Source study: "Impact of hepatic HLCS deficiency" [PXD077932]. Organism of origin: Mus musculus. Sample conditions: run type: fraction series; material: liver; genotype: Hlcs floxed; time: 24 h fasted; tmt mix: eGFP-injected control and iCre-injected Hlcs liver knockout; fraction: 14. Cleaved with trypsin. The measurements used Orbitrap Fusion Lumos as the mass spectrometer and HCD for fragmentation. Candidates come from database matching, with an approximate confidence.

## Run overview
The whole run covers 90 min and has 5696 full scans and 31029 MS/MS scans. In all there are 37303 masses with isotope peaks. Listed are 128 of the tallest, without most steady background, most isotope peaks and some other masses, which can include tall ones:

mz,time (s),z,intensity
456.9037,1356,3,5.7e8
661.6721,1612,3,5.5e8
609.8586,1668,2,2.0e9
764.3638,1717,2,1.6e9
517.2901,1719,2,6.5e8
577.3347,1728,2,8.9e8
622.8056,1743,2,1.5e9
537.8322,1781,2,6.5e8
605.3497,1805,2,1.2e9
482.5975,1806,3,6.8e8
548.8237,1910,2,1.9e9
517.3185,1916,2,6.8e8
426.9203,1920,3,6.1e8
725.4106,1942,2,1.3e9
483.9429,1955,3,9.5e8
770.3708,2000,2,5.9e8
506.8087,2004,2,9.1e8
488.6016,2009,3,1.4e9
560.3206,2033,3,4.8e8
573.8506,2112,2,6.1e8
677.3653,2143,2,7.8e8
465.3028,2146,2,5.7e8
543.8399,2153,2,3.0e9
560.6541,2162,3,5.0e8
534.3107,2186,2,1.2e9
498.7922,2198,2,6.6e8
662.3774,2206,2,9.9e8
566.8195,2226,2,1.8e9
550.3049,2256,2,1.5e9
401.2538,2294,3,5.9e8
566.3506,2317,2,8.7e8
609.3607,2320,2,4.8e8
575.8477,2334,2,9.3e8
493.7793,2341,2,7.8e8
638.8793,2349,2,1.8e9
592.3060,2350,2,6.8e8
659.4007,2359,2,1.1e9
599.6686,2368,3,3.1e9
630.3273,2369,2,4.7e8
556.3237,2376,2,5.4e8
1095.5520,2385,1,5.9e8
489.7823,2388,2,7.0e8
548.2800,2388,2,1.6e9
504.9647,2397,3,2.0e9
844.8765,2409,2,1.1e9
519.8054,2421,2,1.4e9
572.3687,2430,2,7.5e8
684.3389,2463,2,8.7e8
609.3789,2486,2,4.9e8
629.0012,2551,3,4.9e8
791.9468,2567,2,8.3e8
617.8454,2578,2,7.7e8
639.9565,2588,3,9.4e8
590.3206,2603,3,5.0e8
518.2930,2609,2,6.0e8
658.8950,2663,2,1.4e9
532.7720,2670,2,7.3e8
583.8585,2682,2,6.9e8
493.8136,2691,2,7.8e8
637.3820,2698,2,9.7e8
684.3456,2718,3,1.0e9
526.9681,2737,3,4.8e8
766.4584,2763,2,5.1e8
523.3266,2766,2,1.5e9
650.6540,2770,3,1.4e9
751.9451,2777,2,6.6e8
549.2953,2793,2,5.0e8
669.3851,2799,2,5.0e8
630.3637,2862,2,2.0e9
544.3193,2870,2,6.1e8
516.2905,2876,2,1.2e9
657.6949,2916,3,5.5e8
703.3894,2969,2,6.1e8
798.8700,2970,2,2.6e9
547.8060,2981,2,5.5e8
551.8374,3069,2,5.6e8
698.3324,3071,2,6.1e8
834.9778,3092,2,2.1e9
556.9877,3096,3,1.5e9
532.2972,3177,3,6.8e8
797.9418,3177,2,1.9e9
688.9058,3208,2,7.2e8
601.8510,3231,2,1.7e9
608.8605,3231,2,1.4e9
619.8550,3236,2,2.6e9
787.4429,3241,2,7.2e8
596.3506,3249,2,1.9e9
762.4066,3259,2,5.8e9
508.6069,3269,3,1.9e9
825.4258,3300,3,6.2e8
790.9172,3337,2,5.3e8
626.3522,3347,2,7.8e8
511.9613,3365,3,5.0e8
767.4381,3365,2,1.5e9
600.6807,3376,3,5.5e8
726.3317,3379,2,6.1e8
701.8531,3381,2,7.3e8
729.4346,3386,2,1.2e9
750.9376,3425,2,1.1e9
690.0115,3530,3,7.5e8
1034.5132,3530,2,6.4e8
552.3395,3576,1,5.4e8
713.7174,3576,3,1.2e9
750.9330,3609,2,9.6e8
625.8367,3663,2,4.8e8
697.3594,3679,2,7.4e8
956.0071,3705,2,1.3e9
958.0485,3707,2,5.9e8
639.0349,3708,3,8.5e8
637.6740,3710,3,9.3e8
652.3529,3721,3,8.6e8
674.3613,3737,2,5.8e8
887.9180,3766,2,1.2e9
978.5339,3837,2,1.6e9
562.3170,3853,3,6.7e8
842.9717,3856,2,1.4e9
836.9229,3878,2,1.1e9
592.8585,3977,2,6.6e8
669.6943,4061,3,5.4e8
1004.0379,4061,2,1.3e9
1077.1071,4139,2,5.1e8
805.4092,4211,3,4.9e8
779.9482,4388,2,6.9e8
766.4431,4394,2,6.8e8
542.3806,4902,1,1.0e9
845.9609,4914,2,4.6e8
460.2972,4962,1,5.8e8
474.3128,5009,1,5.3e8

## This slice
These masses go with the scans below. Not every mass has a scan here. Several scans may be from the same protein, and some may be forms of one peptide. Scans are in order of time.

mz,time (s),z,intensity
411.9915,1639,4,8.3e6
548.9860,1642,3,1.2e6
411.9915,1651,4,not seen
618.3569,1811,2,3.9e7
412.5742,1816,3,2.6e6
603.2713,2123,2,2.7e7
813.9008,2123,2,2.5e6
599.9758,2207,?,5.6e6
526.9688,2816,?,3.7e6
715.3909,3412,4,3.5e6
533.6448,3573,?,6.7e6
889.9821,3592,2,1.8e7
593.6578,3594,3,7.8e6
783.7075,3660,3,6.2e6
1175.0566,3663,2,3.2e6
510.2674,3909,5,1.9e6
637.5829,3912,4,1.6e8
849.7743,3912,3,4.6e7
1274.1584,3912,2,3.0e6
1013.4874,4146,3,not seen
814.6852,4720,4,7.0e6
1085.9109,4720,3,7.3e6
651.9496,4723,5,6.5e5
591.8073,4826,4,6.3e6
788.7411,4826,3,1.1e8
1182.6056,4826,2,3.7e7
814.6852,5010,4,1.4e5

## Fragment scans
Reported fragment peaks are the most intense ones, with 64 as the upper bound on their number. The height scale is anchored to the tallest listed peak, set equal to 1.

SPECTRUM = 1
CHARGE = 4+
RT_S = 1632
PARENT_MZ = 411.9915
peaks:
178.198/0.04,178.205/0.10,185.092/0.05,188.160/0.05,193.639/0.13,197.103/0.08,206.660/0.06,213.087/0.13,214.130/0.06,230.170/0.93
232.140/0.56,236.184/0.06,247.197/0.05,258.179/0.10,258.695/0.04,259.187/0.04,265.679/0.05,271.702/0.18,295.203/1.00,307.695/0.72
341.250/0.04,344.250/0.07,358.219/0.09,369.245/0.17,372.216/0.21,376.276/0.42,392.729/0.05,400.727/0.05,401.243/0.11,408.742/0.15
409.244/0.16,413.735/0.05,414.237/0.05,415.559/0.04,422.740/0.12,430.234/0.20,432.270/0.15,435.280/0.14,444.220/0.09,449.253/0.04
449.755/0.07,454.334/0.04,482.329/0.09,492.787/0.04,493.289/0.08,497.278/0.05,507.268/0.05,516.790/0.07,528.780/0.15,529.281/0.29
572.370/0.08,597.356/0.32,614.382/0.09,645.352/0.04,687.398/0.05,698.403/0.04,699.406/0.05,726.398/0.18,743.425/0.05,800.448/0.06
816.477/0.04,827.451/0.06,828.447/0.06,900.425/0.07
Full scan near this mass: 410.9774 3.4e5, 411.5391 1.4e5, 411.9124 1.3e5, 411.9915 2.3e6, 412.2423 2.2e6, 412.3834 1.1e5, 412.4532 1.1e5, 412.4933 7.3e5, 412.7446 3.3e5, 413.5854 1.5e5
Top hit: [TMT6plex]-RLDETPDGRK[TMT6plex] (99%)
Source protein: Glycerol-3-phosphate acyltransferase 1, mitochondrial (Gpam, Q61586)
Annotated peaks:
| m/z | ion |
|---|---|
| 376.276 | y1 |
| 295.203 | y3^2+ |
| 401.243 | y5^2+ |
| 193.639 | b1^2+ |
| 614.382 | b3 |
| 307.695 | b3^2+ |
| 743.425 | b4 |
| 372.216 | b4^2+ |
| 422.740 | b5^2+ |
| 528.780 | b7^2+ |
| 258.179 | y2-NH3^2+ |
| 572.370 | y3-NH3 |
| 687.398 | y4-NH3 |
| 392.729 | y5-NH3^2+ |
| 482.329 | b2-NH3 |
| 597.356 | b3-NH3 |
| 726.398 | b4-NH3 |
| 827.451 | b5-NH3 |
| 413.735 | b5-H2O^2+ |
| 185.092 | internal-PD-CO |
| 213.087 | internal-PD |
| 214.130 | internal-GR |
| 230.170 | cleaved tag |
| 414.237 | b5-H2O^2+ 13C |

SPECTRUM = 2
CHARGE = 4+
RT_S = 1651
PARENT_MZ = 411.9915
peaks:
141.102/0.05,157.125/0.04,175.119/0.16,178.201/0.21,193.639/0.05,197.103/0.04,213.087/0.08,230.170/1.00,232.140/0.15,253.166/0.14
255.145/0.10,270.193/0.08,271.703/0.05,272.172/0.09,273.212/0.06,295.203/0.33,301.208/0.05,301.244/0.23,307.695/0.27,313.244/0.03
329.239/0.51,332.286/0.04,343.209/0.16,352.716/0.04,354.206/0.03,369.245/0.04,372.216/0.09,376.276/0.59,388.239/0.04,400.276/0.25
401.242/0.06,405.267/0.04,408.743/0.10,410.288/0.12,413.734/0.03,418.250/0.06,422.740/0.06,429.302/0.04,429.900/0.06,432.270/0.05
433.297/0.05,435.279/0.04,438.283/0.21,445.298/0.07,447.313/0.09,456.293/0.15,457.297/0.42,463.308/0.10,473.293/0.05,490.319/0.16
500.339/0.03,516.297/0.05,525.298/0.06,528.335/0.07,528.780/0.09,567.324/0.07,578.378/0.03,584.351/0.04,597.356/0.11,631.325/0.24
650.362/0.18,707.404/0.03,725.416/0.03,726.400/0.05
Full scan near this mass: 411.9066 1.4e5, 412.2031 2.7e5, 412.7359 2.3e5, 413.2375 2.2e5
Same precursor as scan 1 and at about the same time. Shared peaks include that scan's b1^2+, b3^2+, b4^2+, b5^2+, b7^2+, y1, y3^2+ and y5^2+.
Top hit: [TMT6plex]-RLDETPDGRK[TMT6plex] (99%)
Source protein: Glycerol-3-phosphate acyltransferase 1, mitochondrial (Gpam, Q61586)
Annotated peaks:
| m/z | ion |
|---|---|
| 376.276 | y1 |
| 295.203 | y3^2+ |
| 352.716 | y4^2+ |
| 401.242 | y5^2+ |
| 193.639 | b1^2+ |
| 307.695 | b3^2+ |
| 372.216 | b4^2+ |
| 422.740 | b5^2+ |
| 528.780 | b7^2+ |
| 597.356 | b3-NH3 |
| 725.416 | b4-H2O |
| 726.400 | b4-NH3 |
| 413.734 | b5-H2O^2+ |
| 230.170 | cleaved tag |

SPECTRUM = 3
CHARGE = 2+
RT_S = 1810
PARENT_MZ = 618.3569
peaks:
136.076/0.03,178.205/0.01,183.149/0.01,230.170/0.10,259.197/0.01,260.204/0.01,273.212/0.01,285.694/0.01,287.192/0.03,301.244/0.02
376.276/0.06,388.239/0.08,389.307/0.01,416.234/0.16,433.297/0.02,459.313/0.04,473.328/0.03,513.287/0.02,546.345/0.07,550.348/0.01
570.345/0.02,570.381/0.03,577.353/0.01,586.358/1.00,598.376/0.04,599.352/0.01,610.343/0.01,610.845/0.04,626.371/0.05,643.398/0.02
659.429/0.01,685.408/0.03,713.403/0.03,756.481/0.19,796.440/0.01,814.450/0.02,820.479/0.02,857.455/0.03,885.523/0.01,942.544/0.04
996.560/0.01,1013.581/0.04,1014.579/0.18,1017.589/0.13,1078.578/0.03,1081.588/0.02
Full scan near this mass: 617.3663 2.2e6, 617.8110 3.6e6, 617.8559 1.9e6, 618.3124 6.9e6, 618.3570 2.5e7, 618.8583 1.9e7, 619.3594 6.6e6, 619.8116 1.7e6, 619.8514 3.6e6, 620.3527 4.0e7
Top hit: [TMT6plex]-GEPISM[Oxidation]K[TMT6plex] (99%)
Source protein: Cytochrome P450 3A25 (Cyp3a25, O09158)
Annotated peaks:
| m/z | ion |
|---|---|
| 376.276 | y1 |
| 610.343 | y3 |
| 820.479 | y5 |
| 287.192 | b1 |
| 416.234 | b2 |
| 513.287 | b3 |
| 626.371 | b4 |
| 713.403 | b5 |
| 459.313 | y2-CH4SO |
| 546.345 | y3-CH4SO |
| 659.429 | y4-CH4SO |
| 756.481 | y5-CH4SO |
| 885.523 | y6-CH4SO |
| 796.440 | b6-CH4SO |
| 259.197 | a1 |
| 388.239 | a2 |
| 598.376 | a4 |
| 685.408 | a5 |
| 586.358 | prec-CH4SO^2+ |
| 230.170 | cleaved tag |

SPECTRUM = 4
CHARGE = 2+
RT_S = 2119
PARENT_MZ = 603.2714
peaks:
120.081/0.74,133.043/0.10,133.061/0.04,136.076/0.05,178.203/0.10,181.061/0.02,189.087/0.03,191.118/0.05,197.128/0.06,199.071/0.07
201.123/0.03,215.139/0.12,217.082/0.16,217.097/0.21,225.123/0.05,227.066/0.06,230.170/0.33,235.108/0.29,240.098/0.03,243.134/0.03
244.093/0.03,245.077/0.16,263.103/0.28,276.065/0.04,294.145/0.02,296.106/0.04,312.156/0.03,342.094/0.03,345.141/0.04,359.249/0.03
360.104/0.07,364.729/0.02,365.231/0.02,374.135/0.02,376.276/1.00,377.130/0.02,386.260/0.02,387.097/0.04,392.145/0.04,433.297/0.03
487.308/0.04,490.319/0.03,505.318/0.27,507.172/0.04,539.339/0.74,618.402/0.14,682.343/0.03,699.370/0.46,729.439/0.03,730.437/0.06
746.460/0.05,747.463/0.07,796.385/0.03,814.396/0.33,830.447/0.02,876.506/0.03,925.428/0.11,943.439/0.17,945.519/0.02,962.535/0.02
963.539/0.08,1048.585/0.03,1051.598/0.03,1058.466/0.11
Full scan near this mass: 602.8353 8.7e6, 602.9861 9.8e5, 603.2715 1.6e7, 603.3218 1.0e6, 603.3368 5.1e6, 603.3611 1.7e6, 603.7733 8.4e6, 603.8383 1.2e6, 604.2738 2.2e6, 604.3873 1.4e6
Top hit: FDEDC[Carbamidomethyl]YK[TMT6plex] (99%)
Source protein: Cytochrome P450 3A25 (Cyp3a25, O09158)
Annotated peaks:
| m/z | ion |
|---|---|
| 376.276 | y1 |
| 539.339 | y2 |
| 699.370 | y3 |
| 814.396 | y4 |
| 943.439 | y5 |
| 1058.466 | y6 |
| 263.103 | b2 |
| 392.145 | b3 |
| 507.172 | b4 |
| 359.249 | y1-NH3 |
| 682.343 | y3-NH3 |
| 796.385 | y4-H2O |
| 925.428 | y5-H2O |
| 374.135 | b3-H2O |
| 235.108 | a2 |
| 217.082 | internal-DE-CO |
| 227.066 | internal-DE-H2O |
| 245.077 | internal-DE |
| 276.065 | internal-DC[Carbamidomethyl] |
| 342.094 | internal-DED-H2O |
| 360.104 | internal-DED |
| 120.081 | imm(F) |
| 133.043 | imm(C(cam)) |
| 136.076 | imm(Y) |
| 230.170 | cleaved tag |

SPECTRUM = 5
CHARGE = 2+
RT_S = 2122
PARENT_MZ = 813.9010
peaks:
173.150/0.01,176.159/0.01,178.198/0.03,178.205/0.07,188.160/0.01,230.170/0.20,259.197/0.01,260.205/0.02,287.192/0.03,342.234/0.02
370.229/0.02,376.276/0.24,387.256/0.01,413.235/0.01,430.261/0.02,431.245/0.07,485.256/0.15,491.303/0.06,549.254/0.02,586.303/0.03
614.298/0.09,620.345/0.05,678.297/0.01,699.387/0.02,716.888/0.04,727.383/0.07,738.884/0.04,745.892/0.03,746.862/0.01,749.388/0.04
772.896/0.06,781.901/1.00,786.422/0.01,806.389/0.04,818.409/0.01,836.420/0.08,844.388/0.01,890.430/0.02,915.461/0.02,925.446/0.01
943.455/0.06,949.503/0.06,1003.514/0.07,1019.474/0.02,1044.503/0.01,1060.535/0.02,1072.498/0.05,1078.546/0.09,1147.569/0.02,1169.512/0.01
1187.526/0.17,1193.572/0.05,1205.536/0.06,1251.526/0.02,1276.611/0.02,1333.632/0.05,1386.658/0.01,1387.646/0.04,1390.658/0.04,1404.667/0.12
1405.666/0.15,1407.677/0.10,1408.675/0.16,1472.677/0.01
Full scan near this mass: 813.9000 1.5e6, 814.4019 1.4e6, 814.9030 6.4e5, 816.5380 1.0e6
Top hit: [TMT6plex]-GM[Oxidation]DELSEEDK[TMT6plex] (99%)
Source protein: ATP synthase F(1) complex catalytic subunit beta, mitochondrial (Atp5f1b, P56480)
Annotated peaks:
| m/z | ion |
|---|---|
| 376.276 | y1 |
| 491.303 | y2 |
| 620.345 | y3 |
| 749.388 | y4 |
| 836.420 | y5 |
| 949.503 | y6 |
| 1078.546 | y7 |
| 1193.572 | y8 |
| 287.192 | b1 |
| 549.254 | b3 |
| 678.297 | b4 |
| 1251.526 | b9 |
| 818.409 | y5-H2O |
| 1060.535 | y7-H2O |
| 1276.611 | y9-CH4SO |
| 370.229 | b2-CH4SO |
| 485.256 | b3-CH4SO |
| 614.298 | b4-CH4SO |
| 727.383 | b5-CH4SO |
| 943.455 | b7-CH4SO |
| 1072.498 | b8-CH4SO |
| 1187.526 | b9-CH4SO |
| 259.197 | a1 |
| 781.901 | prec-CH4SO^2+ |
| 230.170 | cleaved tag |

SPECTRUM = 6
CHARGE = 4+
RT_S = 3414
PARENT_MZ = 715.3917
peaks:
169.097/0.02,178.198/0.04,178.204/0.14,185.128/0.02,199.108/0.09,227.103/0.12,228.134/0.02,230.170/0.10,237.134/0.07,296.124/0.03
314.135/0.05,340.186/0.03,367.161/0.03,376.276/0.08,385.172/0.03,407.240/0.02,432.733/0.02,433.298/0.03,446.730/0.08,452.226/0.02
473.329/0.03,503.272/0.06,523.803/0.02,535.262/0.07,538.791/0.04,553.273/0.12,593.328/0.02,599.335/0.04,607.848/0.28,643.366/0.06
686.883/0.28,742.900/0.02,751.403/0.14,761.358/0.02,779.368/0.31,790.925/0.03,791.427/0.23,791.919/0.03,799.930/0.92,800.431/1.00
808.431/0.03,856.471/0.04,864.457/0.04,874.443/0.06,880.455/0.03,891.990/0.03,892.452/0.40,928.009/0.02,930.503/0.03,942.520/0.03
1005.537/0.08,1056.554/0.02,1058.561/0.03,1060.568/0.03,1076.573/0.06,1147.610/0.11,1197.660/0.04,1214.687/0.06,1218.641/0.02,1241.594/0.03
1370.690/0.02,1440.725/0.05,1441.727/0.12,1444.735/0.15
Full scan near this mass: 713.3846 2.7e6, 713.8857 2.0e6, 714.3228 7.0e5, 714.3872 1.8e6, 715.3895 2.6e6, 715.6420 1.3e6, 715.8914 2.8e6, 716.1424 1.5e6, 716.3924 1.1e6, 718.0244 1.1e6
Top hit: VHSQTPEILAALPESAPAVRPTC[Carbamidomethyl]GK[TMT6plex] (99%)
Source protein: Hepatocyte growth factor activator serine protease (Hgfac, Q9R098)
Annotated peaks:
| m/z | ion |
|---|---|
| 376.276 | y1 |
| 433.298 | y2 |
| 593.328 | y3 |
| 791.427 | y5 |
| 523.803 | y7^2+ |
| 1214.687 | y9 |
| 607.848 | y9^2+ |
| 643.366 | y10^2+ |
| 686.883 | y11^2+ |
| 751.403 | y12^2+ |
| 799.930 | y13^2+ |
| 856.471 | y14^2+ |
| 891.990 | y15^2+ |
| 237.134 | b2 |
| 452.226 | b4 |
| 553.273 | b5 |
| 779.368 | b7 |
| 892.452 | b8 |
| 446.730 | b8^2+ |
| 1005.537 | b9 |
| 503.272 | b9^2+ |
| 1076.573 | b10 |
| 538.791 | b10^2+ |
| 1147.610 | b11 |
| 930.503 | y6-NH3 |
| 1197.660 | y9-NH3 |
| 599.335 | y9-NH3^2+ |
| 790.925 | y13-H2O^2+ |
| 535.262 | b5-H2O |
| 761.358 | b7-H2O |
| 874.443 | b8-H2O |
| 1058.561 | b10-H2O |
| 864.457 | a8 |
| 169.097 | internal-AP |
| 185.128 | internal-LA |
| 199.108 | internal-TP |
| 227.103 | internal-PE |
| 296.124 | internal-PES-H2O |
| 314.135 | internal-PES |
| 340.186 | internal-PEI |
| 385.172 | internal-PESA |
| 230.170 | cleaved tag |
| 800.431 | y13^2+ 13C |

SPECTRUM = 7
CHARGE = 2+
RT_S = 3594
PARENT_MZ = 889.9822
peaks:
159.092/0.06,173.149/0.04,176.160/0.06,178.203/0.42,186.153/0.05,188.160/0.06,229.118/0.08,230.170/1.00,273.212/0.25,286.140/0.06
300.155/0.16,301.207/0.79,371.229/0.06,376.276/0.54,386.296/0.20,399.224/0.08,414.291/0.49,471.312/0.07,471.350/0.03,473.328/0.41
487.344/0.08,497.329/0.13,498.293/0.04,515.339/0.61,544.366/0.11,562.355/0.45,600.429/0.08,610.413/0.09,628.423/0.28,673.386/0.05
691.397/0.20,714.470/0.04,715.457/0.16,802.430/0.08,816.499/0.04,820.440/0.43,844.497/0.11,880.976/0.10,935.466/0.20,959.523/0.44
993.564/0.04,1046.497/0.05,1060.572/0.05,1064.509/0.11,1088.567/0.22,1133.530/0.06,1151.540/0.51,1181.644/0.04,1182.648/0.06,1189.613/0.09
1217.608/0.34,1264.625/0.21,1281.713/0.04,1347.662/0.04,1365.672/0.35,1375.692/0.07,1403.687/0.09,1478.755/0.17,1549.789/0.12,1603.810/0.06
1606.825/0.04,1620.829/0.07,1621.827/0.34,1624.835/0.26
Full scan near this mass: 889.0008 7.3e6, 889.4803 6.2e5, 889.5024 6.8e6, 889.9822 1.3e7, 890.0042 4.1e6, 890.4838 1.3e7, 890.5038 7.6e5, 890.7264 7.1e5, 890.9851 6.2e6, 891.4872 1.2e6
Top hit: [TMT6plex]-AITISEDEEWK[TMT6plex] (99%)
Source protein: Cytochrome P450 3A25 (Cyp3a25, O09158)
Annotated peaks:
| m/z | ion |
|---|---|
| 376.276 | y1 |
| 562.355 | y2 |
| 691.397 | y3 |
| 820.440 | y4 |
| 935.466 | y5 |
| 1064.509 | y6 |
| 1151.540 | y7 |
| 1264.625 | y8 |
| 1365.672 | y9 |
| 1478.755 | y10 |
| 301.207 | b1 |
| 414.291 | b2 |
| 515.339 | b3 |
| 628.423 | b4 |
| 715.457 | b5 |
| 844.497 | b6 |
| 959.523 | b7 |
| 1088.567 | b8 |
| 1217.608 | b9 |
| 1403.687 | b10 |
| 673.386 | y3-H2O |
| 802.430 | y4-H2O |
| 1046.497 | y6-H2O |
| 1133.530 | y7-H2O |
| 1347.662 | y9-H2O |
| 497.329 | b3-H2O |
| 610.413 | b4-H2O |
| 273.212 | a1 |
| 386.296 | a2 |
| 487.344 | a3 |
| 600.429 | a4 |
| 816.499 | a6 |
| 1060.572 | a8 |
| 1189.613 | a9 |
| 1375.692 | a10 |
| 880.976 | prec-H2O^2+ |
| 159.092 | imm(W) |
| 230.170 | cleaved tag |

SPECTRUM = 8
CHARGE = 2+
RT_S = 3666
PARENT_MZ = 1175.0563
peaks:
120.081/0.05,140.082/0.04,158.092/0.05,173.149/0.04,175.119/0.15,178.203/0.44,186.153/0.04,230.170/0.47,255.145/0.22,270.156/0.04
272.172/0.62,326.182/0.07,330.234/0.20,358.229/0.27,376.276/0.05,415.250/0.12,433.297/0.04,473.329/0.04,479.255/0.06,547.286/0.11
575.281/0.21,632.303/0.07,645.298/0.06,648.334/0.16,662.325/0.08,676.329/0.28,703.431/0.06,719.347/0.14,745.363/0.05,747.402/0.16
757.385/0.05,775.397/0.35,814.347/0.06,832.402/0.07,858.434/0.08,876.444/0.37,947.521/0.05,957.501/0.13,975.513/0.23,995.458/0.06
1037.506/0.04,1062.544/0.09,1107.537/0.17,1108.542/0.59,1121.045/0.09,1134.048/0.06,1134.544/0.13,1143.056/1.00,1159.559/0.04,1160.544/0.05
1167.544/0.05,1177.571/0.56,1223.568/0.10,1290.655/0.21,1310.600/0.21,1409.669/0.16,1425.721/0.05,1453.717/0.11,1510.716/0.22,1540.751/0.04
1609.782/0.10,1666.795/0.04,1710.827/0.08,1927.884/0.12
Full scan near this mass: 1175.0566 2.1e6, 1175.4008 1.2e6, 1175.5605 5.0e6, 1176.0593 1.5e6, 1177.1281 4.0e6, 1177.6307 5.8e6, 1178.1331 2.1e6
Top hit: [TMT6plex]-QGC[Carbamidomethyl]TVTVSDLYSM[Oxidation]NFEPR (99%)
Source protein: Ribosyldihydronicotinamide dehydrogenase [quinone] (Nqo2, Q9JI75)
Annotated peaks:
| m/z | ion |
|---|---|
| 175.119 | y1 |
| 272.172 | y2 |
| 662.325 | y5 |
| 358.229 | b1 |
| 415.250 | b2 |
| 575.281 | b3 |
| 676.329 | b4 |
| 775.397 | b5 |
| 876.444 | b6 |
| 975.513 | b7 |
| 1062.544 | b8 |
| 1177.571 | b9 |
| 1290.655 | b10 |
| 1453.717 | b11 |
| 1540.751 | b12 |
| 158.092 | y1-NH3 |
| 255.145 | y2-NH3 |
| 645.298 | y5-NH3 |
| 745.363 | y6-CH4SO |
| 995.458 | y8-CH4SO |
| 1108.542 | y9-CH4SO |
| 1223.568 | y10-CH4SO |
| 1310.600 | y11-CH4SO |
| 1409.669 | y12-CH4SO |
| 1510.716 | y13-CH4SO |
| 1609.782 | y14-CH4SO |
| 1710.827 | y15-CH4SO |
| 1927.884 | y17-CH4SO |
| 757.385 | b5-H2O |
| 858.434 | b6-H2O |
| 957.501 | b7-H2O |
| 1159.559 | b9-H2O |
| 1160.544 | b9-NH3 |
| 330.234 | a1 |
| 547.286 | a3 |
| 648.334 | a4 |
| 747.402 | a5 |
| 947.521 | a7 |
| 1425.721 | a11 |
| 1143.056 | prec-CH4SO^2+ |
| 120.081 | imm(F) |
| 230.170 | cleaved tag |

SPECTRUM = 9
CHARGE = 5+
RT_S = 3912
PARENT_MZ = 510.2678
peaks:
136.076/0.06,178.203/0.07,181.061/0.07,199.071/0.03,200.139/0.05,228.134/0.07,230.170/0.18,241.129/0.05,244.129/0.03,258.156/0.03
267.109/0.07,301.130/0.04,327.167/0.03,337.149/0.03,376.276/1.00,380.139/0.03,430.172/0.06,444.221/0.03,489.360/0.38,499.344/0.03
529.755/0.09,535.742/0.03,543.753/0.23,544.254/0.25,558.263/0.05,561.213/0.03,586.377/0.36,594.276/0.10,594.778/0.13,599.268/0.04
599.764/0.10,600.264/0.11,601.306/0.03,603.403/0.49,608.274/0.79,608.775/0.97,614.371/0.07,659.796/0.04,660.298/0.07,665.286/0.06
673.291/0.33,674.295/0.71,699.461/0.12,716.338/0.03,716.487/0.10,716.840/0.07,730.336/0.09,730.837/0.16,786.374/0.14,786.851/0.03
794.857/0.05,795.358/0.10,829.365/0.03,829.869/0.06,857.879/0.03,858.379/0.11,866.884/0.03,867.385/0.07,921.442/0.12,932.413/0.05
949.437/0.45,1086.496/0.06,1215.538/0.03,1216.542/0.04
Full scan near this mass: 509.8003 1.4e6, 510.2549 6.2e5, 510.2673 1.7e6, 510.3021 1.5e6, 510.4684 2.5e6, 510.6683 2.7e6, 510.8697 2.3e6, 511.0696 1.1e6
Top hit: TREGNDLYHEMIESGVINLK[TMT6plex] (99%)
Source protein: ATP synthase F(1) complex catalytic subunit beta, mitochondrial (Atp5f1b, P56480)
Annotated peaks:
| m/z | ion |
|---|---|
| 376.276 | y1 |
| 489.360 | y2 |
| 603.403 | y3 |
| 716.487 | y4 |
| 258.156 | b2 |
| 444.221 | b4 |
| 558.263 | b5 |
| 673.291 | b6 |
| 337.149 | b6^2+ |
| 786.374 | b7 |
| 949.437 | b8 |
| 1086.496 | b9 |
| 543.753 | b9^2+ |
| 1215.538 | b10 |
| 608.274 | b10^2+ |
| 730.336 | b12^2+ |
| 794.857 | b13^2+ |
| 866.884 | b15^2+ |
| 586.377 | y3-NH3 |
| 699.461 | y4-NH3 |
| 241.129 | b2-NH3 |
| 932.413 | b8-NH3 |
| 599.268 | b10-H2O^2+ |
| 599.764 | b10-NH3^2+ |
| 665.286 | b11-NH3^2+ |
| 829.365 | b14-H2O^2+ |
| 857.879 | b15-H2O^2+ |
| 921.442 | a8 |
| 200.139 | internal-IN-CO |
| 228.134 | internal-IN |
| 244.129 | internal-SGV |
| 267.109 | internal-HE |
| 301.130 | internal-YH |
| 430.172 | internal-YHE |
| 561.213 | internal-YHEM |
| 136.076 | imm(Y) |
| 230.170 | cleaved tag |
| 544.254 | b9^2+ 13C |
| 600.264 | b10-NH3^2+ 13C |
| 608.775 | b10^2+ 13C |
| 1216.542 | b10 13C |

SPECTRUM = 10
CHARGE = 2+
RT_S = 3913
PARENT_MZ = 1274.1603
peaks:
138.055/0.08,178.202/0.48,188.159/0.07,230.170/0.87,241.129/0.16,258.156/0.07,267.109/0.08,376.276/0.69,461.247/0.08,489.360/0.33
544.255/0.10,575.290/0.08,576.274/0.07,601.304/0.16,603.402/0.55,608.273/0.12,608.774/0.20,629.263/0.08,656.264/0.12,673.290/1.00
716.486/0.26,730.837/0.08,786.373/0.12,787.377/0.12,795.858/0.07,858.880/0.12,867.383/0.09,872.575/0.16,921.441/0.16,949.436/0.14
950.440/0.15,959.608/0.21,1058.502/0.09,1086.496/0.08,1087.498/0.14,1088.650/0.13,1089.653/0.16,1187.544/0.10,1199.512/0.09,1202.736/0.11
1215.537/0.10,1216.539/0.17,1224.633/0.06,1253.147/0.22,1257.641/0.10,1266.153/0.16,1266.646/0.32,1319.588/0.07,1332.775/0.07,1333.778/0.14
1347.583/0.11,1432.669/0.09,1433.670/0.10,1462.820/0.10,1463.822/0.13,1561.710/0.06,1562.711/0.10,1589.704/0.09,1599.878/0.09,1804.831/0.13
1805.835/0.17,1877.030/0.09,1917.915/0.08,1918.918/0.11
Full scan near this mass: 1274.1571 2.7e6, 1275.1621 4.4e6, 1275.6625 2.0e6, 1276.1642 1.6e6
Same neutral mass as scan 9, at another charge and at about the same time. Recurring here: scan 9's b8, b9, b10, b10^2+, y1, y2, y3 and y4.
Top hit: TREGNDLYHEMIESGVINLK[TMT6plex] (99%)
Source protein: ATP synthase F(1) complex catalytic subunit beta, mitochondrial (Atp5f1b, P56480)
Annotated peaks:
| m/z | ion |
|---|---|
| 376.276 | y1 |
| 489.360 | y2 |
| 603.402 | y3 |
| 716.486 | y4 |
| 872.575 | y6 |
| 959.608 | y7 |
| 1088.650 | y8 |
| 1332.775 | y10 |
| 258.156 | b2 |
| 673.290 | b6 |
| 786.373 | b7 |
| 949.436 | b8 |
| 1086.496 | b9 |
| 1215.537 | b10 |
| 608.273 | b10^2+ |
| 241.129 | b2-NH3 |
| 656.264 | b6-NH3 |
| 921.441 | a8 |
| 1058.502 | a9 |
| 1187.544 | a10 |
| 230.170 | cleaved tag |
| 950.440 | b8 13C |
| 1089.653 | y8 13C |

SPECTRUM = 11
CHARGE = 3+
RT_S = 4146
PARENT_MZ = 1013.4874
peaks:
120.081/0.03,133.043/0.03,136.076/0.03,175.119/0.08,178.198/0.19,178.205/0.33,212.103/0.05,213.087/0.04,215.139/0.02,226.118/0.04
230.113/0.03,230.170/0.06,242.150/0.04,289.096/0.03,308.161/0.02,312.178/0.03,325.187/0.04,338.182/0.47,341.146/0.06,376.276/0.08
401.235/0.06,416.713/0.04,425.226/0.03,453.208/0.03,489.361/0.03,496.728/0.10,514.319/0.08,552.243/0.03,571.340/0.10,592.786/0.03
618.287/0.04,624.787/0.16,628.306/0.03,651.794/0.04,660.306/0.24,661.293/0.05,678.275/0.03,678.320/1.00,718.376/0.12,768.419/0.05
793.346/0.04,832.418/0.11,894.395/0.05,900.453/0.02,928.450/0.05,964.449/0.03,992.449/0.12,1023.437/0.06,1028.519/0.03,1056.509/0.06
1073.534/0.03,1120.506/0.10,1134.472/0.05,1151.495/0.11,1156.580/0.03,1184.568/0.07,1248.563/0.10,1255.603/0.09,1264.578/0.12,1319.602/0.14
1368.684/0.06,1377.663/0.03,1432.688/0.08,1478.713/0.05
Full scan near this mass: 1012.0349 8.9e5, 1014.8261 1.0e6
Top hit: [TMT6plex]-GNLGM[Oxidation]NC[Carbamidomethyl]QQALQTLIQETDPGADYR (99%)
Source protein: Golgi apparatus protein 1 (Glg1, Q61543)
Annotated peaks:
| m/z | ion |
|---|---|
| 175.119 | y1 |
| 338.182 | y2 |
| 453.208 | y3 |
| 678.320 | y6 |
| 793.346 | y7 |
| 894.395 | y8 |
| 1023.437 | y9 |
| 1151.495 | y10 |
| 1264.578 | y11 |
| 1377.663 | y12 |
| 1478.713 | y13 |
| 401.235 | b2 |
| 514.319 | b3 |
| 571.340 | b4 |
| 718.376 | b5 |
| 832.418 | b6 |
| 992.449 | b7 |
| 1120.506 | b8 |
| 1248.563 | b9 |
| 1319.602 | b10 |
| 1432.688 | b11 |
| 660.306 | y6-H2O |
| 661.293 | y6-NH3 |
| 1134.472 | y10-NH3 |
| 768.419 | b6-CH4SO |
| 928.450 | b7-CH4SO |
| 1056.509 | b8-CH4SO |
| 1184.568 | b9-CH4SO |
| 1255.603 | b10-CH4SO |
| 1368.684 | b11-CH4SO |
| 964.449 | a7 |
| 212.103 | internal-QT-H2O |
| 213.087 | internal-DP |
| 215.139 | internal-TL |
| 226.118 | internal-PGA |
| 230.113 | internal-QT |
| 242.150 | internal-LQ |
| 289.096 | internal-C[Carbamidomethyl]Q |
| 341.146 | internal-DPGA |
| 133.043 | imm(C(cam)) |
| 136.076 | imm(Y) |
| 230.170 | cleaved tag |

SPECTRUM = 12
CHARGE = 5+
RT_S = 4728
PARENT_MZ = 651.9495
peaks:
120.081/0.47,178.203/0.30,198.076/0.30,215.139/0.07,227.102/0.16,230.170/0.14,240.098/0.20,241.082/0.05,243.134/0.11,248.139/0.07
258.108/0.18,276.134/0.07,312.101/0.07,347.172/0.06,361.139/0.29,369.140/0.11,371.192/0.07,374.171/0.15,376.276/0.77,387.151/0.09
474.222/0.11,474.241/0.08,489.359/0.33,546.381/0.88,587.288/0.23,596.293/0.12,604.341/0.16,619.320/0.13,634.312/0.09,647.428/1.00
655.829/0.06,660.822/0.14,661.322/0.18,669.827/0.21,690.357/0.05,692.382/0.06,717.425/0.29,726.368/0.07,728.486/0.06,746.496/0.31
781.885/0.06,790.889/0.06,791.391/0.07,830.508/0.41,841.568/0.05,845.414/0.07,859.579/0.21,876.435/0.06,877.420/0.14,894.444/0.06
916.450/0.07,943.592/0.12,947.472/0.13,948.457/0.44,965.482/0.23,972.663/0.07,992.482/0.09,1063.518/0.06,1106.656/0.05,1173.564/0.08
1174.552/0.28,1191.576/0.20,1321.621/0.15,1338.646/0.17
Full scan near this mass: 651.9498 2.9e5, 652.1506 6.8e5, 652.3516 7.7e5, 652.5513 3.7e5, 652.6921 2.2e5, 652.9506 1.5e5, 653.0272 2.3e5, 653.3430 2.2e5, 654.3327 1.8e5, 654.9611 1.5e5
Top hit: QFAPIHAEAPEFIEMSVEQEILVTGIK[TMT6plex] (99%)
Source protein: ATP synthase F(1) complex catalytic subunit beta, mitochondrial (Atp5f1b, P56480)
Annotated peaks:
| m/z | ion |
|---|---|
| 376.276 | y1 |
| 489.359 | y2 |
| 546.381 | y3 |
| 647.428 | y4 |
| 746.496 | y5 |
| 859.579 | y6 |
| 972.663 | y7 |
| 276.134 | b2 |
| 347.172 | b3 |
| 894.444 | b8 |
| 965.482 | b9 |
| 1191.576 | b11 |
| 596.293 | b11^2+ |
| 1338.646 | b12 |
| 669.827 | b12^2+ |
| 726.368 | b13^2+ |
| 790.889 | b14^2+ |
| 728.486 | y5-H2O |
| 841.568 | y6-H2O |
| 876.435 | b8-H2O |
| 877.420 | b8-NH3 |
| 947.472 | b9-H2O |
| 948.457 | b9-NH3 |
| 474.241 | b9-H2O^2+ |
| 1173.564 | b11-H2O |
| 1174.552 | b11-NH3 |
| 587.288 | b11-H2O^2+ |
| 1321.621 | b12-NH3 |
| 660.822 | b12-H2O^2+ |
| 781.885 | b14-H2O^2+ |
| 248.139 | a2 |
| 215.139 | internal-IE-CO |
| 227.102 | internal-PE |
| 240.098 | internal-EQ-H2O |
| 243.134 | internal-IE |
| 258.108 | internal-EQ |
| 369.140 | internal-EQE-H2O |
| 371.192 | internal-QEI |
| 374.171 | internal-PEF |
| 387.151 | internal-EQE |
| 619.320 | internal-PIHAEA |
| 120.081 | imm(F) |
| 230.170 | cleaved tag |
| 661.322 | b12-H2O^2+ 13C |
| 791.391 | b14^2+ 13C |

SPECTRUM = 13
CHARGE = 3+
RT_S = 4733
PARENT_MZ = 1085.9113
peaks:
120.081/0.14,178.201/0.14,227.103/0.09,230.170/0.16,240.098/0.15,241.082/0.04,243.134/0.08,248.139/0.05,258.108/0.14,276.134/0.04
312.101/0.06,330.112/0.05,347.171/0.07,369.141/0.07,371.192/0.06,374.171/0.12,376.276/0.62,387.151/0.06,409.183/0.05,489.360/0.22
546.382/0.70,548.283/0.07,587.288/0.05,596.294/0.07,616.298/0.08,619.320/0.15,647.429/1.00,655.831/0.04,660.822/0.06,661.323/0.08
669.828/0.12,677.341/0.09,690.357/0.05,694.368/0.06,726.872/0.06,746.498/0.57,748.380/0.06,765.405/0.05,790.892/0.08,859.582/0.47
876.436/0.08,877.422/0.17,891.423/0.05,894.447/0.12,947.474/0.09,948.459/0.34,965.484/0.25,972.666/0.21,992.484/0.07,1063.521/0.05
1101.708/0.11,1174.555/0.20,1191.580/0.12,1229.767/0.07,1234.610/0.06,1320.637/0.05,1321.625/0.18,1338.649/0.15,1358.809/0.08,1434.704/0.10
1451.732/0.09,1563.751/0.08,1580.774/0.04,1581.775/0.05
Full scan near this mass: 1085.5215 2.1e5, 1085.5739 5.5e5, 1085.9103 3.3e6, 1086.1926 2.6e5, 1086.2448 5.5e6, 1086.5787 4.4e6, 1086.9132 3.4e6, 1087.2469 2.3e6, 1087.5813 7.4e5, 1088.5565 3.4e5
Same neutral mass as scan 12, at another charge and at about the same time. Recurring here: scan 12's b14^2+, y1, y2, y3, y4, y5, y6 and y7.
Top hit: QFAPIHAEAPEFIEMSVEQEILVTGIK[TMT6plex] (99%)
Source protein: ATP synthase F(1) complex catalytic subunit beta, mitochondrial (Atp5f1b, P56480)
Annotated peaks:
| m/z | ion |
|---|---|
| 376.276 | y1 |
| 489.360 | y2 |
| 546.382 | y3 |
| 647.429 | y4 |
| 746.498 | y5 |
| 859.582 | y6 |
| 972.666 | y7 |
| 1101.708 | y8 |
| 1229.767 | y9 |
| 1358.809 | y10 |
| 276.134 | b2 |
| 347.171 | b3 |
| 694.368 | b6 |
| 765.405 | b7 |
| 894.447 | b8 |
| 965.484 | b9 |
| 1191.580 | b11 |
| 596.294 | b11^2+ |
| 1338.649 | b12 |
| 669.828 | b12^2+ |
| 1451.732 | b13 |
| 1580.774 | b14 |
| 790.892 | b14^2+ |
| 677.341 | b6-NH3 |
| 748.380 | b7-NH3 |
| 876.436 | b8-H2O |
| 877.422 | b8-NH3 |
| 947.474 | b9-H2O |
| 948.459 | b9-NH3 |
| 1174.555 | b11-NH3 |
| 587.288 | b11-H2O^2+ |
| 1320.637 | b12-H2O |
| 1321.625 | b12-NH3 |
| 660.822 | b12-H2O^2+ |
| 1434.704 | b13-NH3 |
| 1563.751 | b14-NH3 |
| 248.139 | a2 |
| 227.103 | internal-PE |
| 240.098 | internal-EQ-H2O |
| 243.134 | internal-IE |
| 258.108 | internal-EQ |
| 369.141 | internal-EQE-H2O |
| 371.192 | internal-QEI |
| 374.171 | internal-PEF |
| 387.151 | internal-EQE |
| 409.183 | internal-HAEA |
| 548.283 | internal-PIHAE |
| 616.298 | internal-PEFIE |
| 619.320 | internal-PIHAEA |
| 120.081 | imm(F) |
| 230.170 | cleaved tag |
| 661.323 | b12-H2O^2+ 13C |
| 1581.775 | b14 13C |

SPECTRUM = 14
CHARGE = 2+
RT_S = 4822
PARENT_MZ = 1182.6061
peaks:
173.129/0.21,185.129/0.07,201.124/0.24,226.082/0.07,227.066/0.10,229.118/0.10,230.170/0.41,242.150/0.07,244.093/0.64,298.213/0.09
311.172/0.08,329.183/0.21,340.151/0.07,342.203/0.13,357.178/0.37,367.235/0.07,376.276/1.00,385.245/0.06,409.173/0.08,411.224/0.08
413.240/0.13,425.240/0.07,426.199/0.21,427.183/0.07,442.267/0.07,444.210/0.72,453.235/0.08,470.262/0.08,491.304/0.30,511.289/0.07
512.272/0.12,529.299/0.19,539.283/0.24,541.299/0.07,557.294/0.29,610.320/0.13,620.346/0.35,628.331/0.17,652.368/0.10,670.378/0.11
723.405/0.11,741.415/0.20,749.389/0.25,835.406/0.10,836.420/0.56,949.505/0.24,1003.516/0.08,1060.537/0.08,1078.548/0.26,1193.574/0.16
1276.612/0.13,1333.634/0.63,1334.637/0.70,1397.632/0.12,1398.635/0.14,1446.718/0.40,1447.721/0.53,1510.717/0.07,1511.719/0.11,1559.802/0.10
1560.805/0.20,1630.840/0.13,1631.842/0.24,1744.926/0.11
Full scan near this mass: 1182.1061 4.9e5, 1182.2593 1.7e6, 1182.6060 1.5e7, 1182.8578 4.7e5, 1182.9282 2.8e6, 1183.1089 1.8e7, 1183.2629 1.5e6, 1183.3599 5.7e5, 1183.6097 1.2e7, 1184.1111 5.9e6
Against scan 5, the neutral mass is about 737.41 Da heavier. Recurring here: that scan's y1, y2, y3, y4, y5, y6, y7 and y8.
Top hit: SLQDIIAILGM[Oxidation]DELSEEDK[TMT6plex] (99%)
Source protein: ATP synthase F(1) complex catalytic subunit beta, mitochondrial (Atp5f1b, P56480)
Annotated peaks:
| m/z | ion |
|---|---|
| 376.276 | y1 |
| 491.304 | y2 |
| 620.346 | y3 |
| 749.389 | y4 |
| 836.420 | y5 |
| 949.505 | y6 |
| 1078.548 | y7 |
| 1193.574 | y8 |
| 1397.632 | y10 |
| 1510.717 | y11 |
| 201.124 | b2 |
| 329.183 | b3 |
| 444.210 | b4 |
| 557.294 | b5 |
| 670.378 | b6 |
| 741.415 | b7 |
| 1060.537 | y7-H2O |
| 1276.612 | y9-CH4SO |
| 1333.634 | y10-CH4SO |
| 1446.718 | y11-CH4SO |
| 1559.802 | y12-CH4SO |
| 1630.840 | y13-CH4SO |
| 311.172 | b3-H2O |
| 426.199 | b4-H2O |
| 427.183 | b4-NH3 |
| 539.283 | b5-H2O |
| 652.368 | b6-H2O |
| 723.405 | b7-H2O |
| 173.129 | a2 |
| 529.299 | a5 |
| 185.129 | internal-IA |
| 229.118 | internal-DI |
| 242.150 | internal-LQ |
| 244.093 | internal-QD |
| 298.213 | internal-IIA |
| 342.203 | internal-DII |
| 357.178 | internal-LQD |
| 413.240 | internal-DIIA |
| 470.262 | internal-LQDI |
| 230.170 | cleaved tag |
| 1334.637 | y10-CH4SO 13C |
| 1398.635 | y10 13C |
| 1447.721 | y11-CH4SO 13C |
| 1511.719 | y11 13C |
| 1631.842 | y13-CH4SO 13C |

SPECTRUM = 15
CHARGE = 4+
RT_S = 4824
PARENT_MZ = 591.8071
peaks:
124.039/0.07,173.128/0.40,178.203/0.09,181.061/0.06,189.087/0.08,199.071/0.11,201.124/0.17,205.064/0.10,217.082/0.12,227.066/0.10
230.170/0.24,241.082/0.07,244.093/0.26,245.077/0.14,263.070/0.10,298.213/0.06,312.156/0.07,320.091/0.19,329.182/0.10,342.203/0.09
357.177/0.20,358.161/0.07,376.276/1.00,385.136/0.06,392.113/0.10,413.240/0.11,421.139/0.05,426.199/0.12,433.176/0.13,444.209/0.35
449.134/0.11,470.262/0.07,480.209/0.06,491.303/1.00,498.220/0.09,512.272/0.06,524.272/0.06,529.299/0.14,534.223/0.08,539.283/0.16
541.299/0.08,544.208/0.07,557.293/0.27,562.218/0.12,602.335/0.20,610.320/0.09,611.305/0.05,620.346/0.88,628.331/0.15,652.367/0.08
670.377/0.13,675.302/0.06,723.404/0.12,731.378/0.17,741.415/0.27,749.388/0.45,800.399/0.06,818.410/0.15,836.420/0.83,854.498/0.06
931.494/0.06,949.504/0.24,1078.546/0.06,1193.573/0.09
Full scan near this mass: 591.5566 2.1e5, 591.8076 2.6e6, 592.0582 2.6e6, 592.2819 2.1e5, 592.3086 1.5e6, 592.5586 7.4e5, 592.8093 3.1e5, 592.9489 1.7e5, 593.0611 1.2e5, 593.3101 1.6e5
The same neutral mass as scan 14, in a different charge state and at about the same time. Shared peaks include that scan's y1, y2, y3, y4, y5, y6, y7 and y8.
Top hit: SLQDIIAILGM[Oxidation]DELSEEDK[TMT6plex] (99%)
Source protein: ATP synthase F(1) complex catalytic subunit beta, mitochondrial (Atp5f1b, P56480)
Annotated peaks:
| m/z | ion |
|---|---|
| 376.276 | y1 |
| 491.303 | y2 |
| 620.346 | y3 |
| 749.388 | y4 |
| 836.420 | y5 |
| 949.504 | y6 |
| 1078.546 | y7 |
| 1193.573 | y8 |
| 201.124 | b2 |
| 329.182 | b3 |
| 444.209 | b4 |
| 557.293 | b5 |
| 670.377 | b6 |
| 741.415 | b7 |
| 854.498 | b8 |
| 602.335 | y3-H2O |
| 731.378 | y4-H2O |
| 818.410 | y5-H2O |
| 931.494 | y6-H2O |
| 312.156 | b3-NH3 |
| 426.199 | b4-H2O |
| 539.283 | b5-H2O |
| 652.367 | b6-H2O |
| 723.404 | b7-H2O |
| 173.128 | a2 |
| 529.299 | a5 |
| 189.087 | internal-SE-CO |
| 199.071 | internal-SE-H2O |
| 205.064 | internal-GM[Oxidation] |
| 217.082 | internal-SE |
| 227.066 | internal-DE-H2O |
| 244.093 | internal-QD |
| 245.077 | internal-DE |
| 263.070 | internal-M[Oxidation]D |
| 298.213 | internal-IIA |
| 320.091 | internal-GM[Oxidation]D |
| 342.203 | internal-DII |
| 357.177 | internal-LQD |
| 358.161 | internal-DEL |
| 392.113 | internal-M[Oxidation]DE |
| 413.240 | internal-DIIA |
| 433.176 | internal-LGM[Oxidation]D |
| 449.134 | internal-GM[Oxidation]DE |
| 470.262 | internal-LQDI |
| 230.170 | cleaved tag |

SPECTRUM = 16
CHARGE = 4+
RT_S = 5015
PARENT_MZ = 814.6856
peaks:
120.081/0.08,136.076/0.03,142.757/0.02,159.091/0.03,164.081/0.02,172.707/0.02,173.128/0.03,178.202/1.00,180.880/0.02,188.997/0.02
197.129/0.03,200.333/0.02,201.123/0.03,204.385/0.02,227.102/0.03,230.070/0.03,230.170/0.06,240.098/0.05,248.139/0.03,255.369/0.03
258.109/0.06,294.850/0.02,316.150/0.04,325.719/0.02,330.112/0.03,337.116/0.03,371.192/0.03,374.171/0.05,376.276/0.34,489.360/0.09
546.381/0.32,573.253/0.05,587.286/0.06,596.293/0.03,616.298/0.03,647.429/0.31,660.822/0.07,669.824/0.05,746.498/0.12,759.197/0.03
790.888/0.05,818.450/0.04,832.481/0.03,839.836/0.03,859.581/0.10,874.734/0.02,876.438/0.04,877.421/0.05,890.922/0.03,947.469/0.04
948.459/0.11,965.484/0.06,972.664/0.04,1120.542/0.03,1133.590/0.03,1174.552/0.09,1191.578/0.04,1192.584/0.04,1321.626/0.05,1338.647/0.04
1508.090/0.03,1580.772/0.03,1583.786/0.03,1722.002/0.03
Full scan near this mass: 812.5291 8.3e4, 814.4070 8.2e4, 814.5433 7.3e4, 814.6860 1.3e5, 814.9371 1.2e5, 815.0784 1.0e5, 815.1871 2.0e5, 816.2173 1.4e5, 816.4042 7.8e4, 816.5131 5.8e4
The same neutral mass as scan 13, in a different charge state, but 5 min later. The peaks in common include that scan's b14^2+, y1, y2, y3, y4, y5, y6 and y7.
Top hit: QFAPIHAEAPEFIEMSVEQEILVTGIK[TMT6plex] (90%)
Source protein: ATP synthase F(1) complex catalytic subunit beta, mitochondrial (Atp5f1b, P56480)
Annotated peaks:
| m/z | ion |
|---|---|
| 376.276 | y1 |
| 489.360 | y2 |
| 546.381 | y3 |
| 647.429 | y4 |
| 746.498 | y5 |
| 859.581 | y6 |
| 972.664 | y7 |
| 965.484 | b9 |
| 1191.578 | b11 |
| 596.293 | b11^2+ |
| 1338.647 | b12 |
| 669.824 | b12^2+ |
| 1580.772 | b14 |
| 790.888 | b14^2+ |
| 876.438 | b8-H2O |
| 877.421 | b8-NH3 |
| 947.469 | b9-H2O |
| 948.459 | b9-NH3 |
| 1174.552 | b11-NH3 |
| 587.286 | b11-H2O^2+ |
| 1321.626 | b12-NH3 |
| 660.822 | b12-H2O^2+ |
| 890.922 | b16-H2O^2+ |
| 248.139 | a2 |
| 173.128 | internal-VT-CO |
| 201.123 | internal-VT |
| 227.102 | internal-PE |
| 240.098 | internal-EQ-H2O |
| 258.109 | internal-EQ |
| 316.150 | internal-SVE |
| 371.192 | internal-QEI |
| 374.171 | internal-PEF |
| 616.298 | internal-PEFIE |
| 120.081 | imm(F) |
| 230.170 | cleaved tag |
| 1192.584 | b11 13C |

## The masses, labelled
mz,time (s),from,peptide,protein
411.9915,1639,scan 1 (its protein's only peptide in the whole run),[TMT6plex]-RLDETPDGRK[TMT6plex],Gpam (rests on one peptide)
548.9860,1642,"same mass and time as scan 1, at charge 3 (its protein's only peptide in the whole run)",[TMT6plex]-RLDETPDGRK[TMT6plex],Gpam (rests on one peptide)
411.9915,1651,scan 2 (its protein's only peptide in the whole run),[TMT6plex]-RLDETPDGRK[TMT6plex],Gpam (rests on one peptide)
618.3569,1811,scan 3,[TMT6plex]-GEPISM[Oxidation]K[TMT6plex],Cyp3a25
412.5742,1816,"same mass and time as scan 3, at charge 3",[TMT6plex]-GEPISM[Oxidation]K[TMT6plex],Cyp3a25
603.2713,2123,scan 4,FDEDC[Carbamidomethyl]YK[TMT6plex],Cyp3a25
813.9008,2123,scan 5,[TMT6plex]-GM[Oxidation]DELSEEDK[TMT6plex],Atp5f1b
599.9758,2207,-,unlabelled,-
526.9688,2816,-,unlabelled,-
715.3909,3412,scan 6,VHSQTPEILAALPESAPAVRPTC[Carbamidomethyl]GK[TMT6plex],Hgfac
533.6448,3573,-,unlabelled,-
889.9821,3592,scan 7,[TMT6plex]-AITISEDEEWK[TMT6plex],Cyp3a25
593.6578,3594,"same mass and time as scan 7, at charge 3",[TMT6plex]-AITISEDEEWK[TMT6plex],Cyp3a25
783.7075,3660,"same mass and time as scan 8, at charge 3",[TMT6plex]-QGC[Carbamidomethyl]TVTVSDLYSM[Oxidation]NFEPR,Nqo2
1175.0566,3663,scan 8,[TMT6plex]-QGC[Carbamidomethyl]TVTVSDLYSM[Oxidation]NFEPR,Nqo2
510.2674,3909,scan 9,TREGNDLYHEMIESGVINLK[TMT6plex],Atp5f1b
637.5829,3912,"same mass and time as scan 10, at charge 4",TREGNDLYHEMIESGVINLK[TMT6plex],Atp5f1b
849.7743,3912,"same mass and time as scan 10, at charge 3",TREGNDLYHEMIESGVINLK[TMT6plex],Atp5f1b
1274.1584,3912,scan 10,TREGNDLYHEMIESGVINLK[TMT6plex],Atp5f1b
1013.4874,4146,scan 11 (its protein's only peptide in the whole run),[TMT6plex]-GNLGM[Oxidation]NC[Carbamidomethyl]QQALQTLIQETDPGADYR,Glg1 (rests on one peptide)
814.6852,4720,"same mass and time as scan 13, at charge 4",QFAPIHAEAPEFIEMSVEQEILVTGIK[TMT6plex],Atp5f1b
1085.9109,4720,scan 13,QFAPIHAEAPEFIEMSVEQEILVTGIK[TMT6plex],Atp5f1b
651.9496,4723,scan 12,QFAPIHAEAPEFIEMSVEQEILVTGIK[TMT6plex],Atp5f1b
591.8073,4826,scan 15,SLQDIIAILGM[Oxidation]DELSEEDK[TMT6plex],Atp5f1b
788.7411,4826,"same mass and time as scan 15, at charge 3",SLQDIIAILGM[Oxidation]DELSEEDK[TMT6plex],Atp5f1b
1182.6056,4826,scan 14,SLQDIIAILGM[Oxidation]DELSEEDK[TMT6plex],Atp5f1b
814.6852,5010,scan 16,QFAPIHAEAPEFIEMSVEQEILVTGIK[TMT6plex],Atp5f1b

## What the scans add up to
- Scans 3, 4 and 7: 3 peptides of Cytochrome P450 3A25 (Cyp3a25, O09158). These scans cover residues 60-66, 117-127 and 167-173 of its 503 residues.
- Scans 5, 9, 10, 12, 13, 14, 15 and 16: 4 peptides of ATP synthase F(1) complex catalytic subunit beta, mitochondrial (Atp5f1b, P56480). These scans cover residues 162-188, 240-259 and 433-451 of its 529 residues.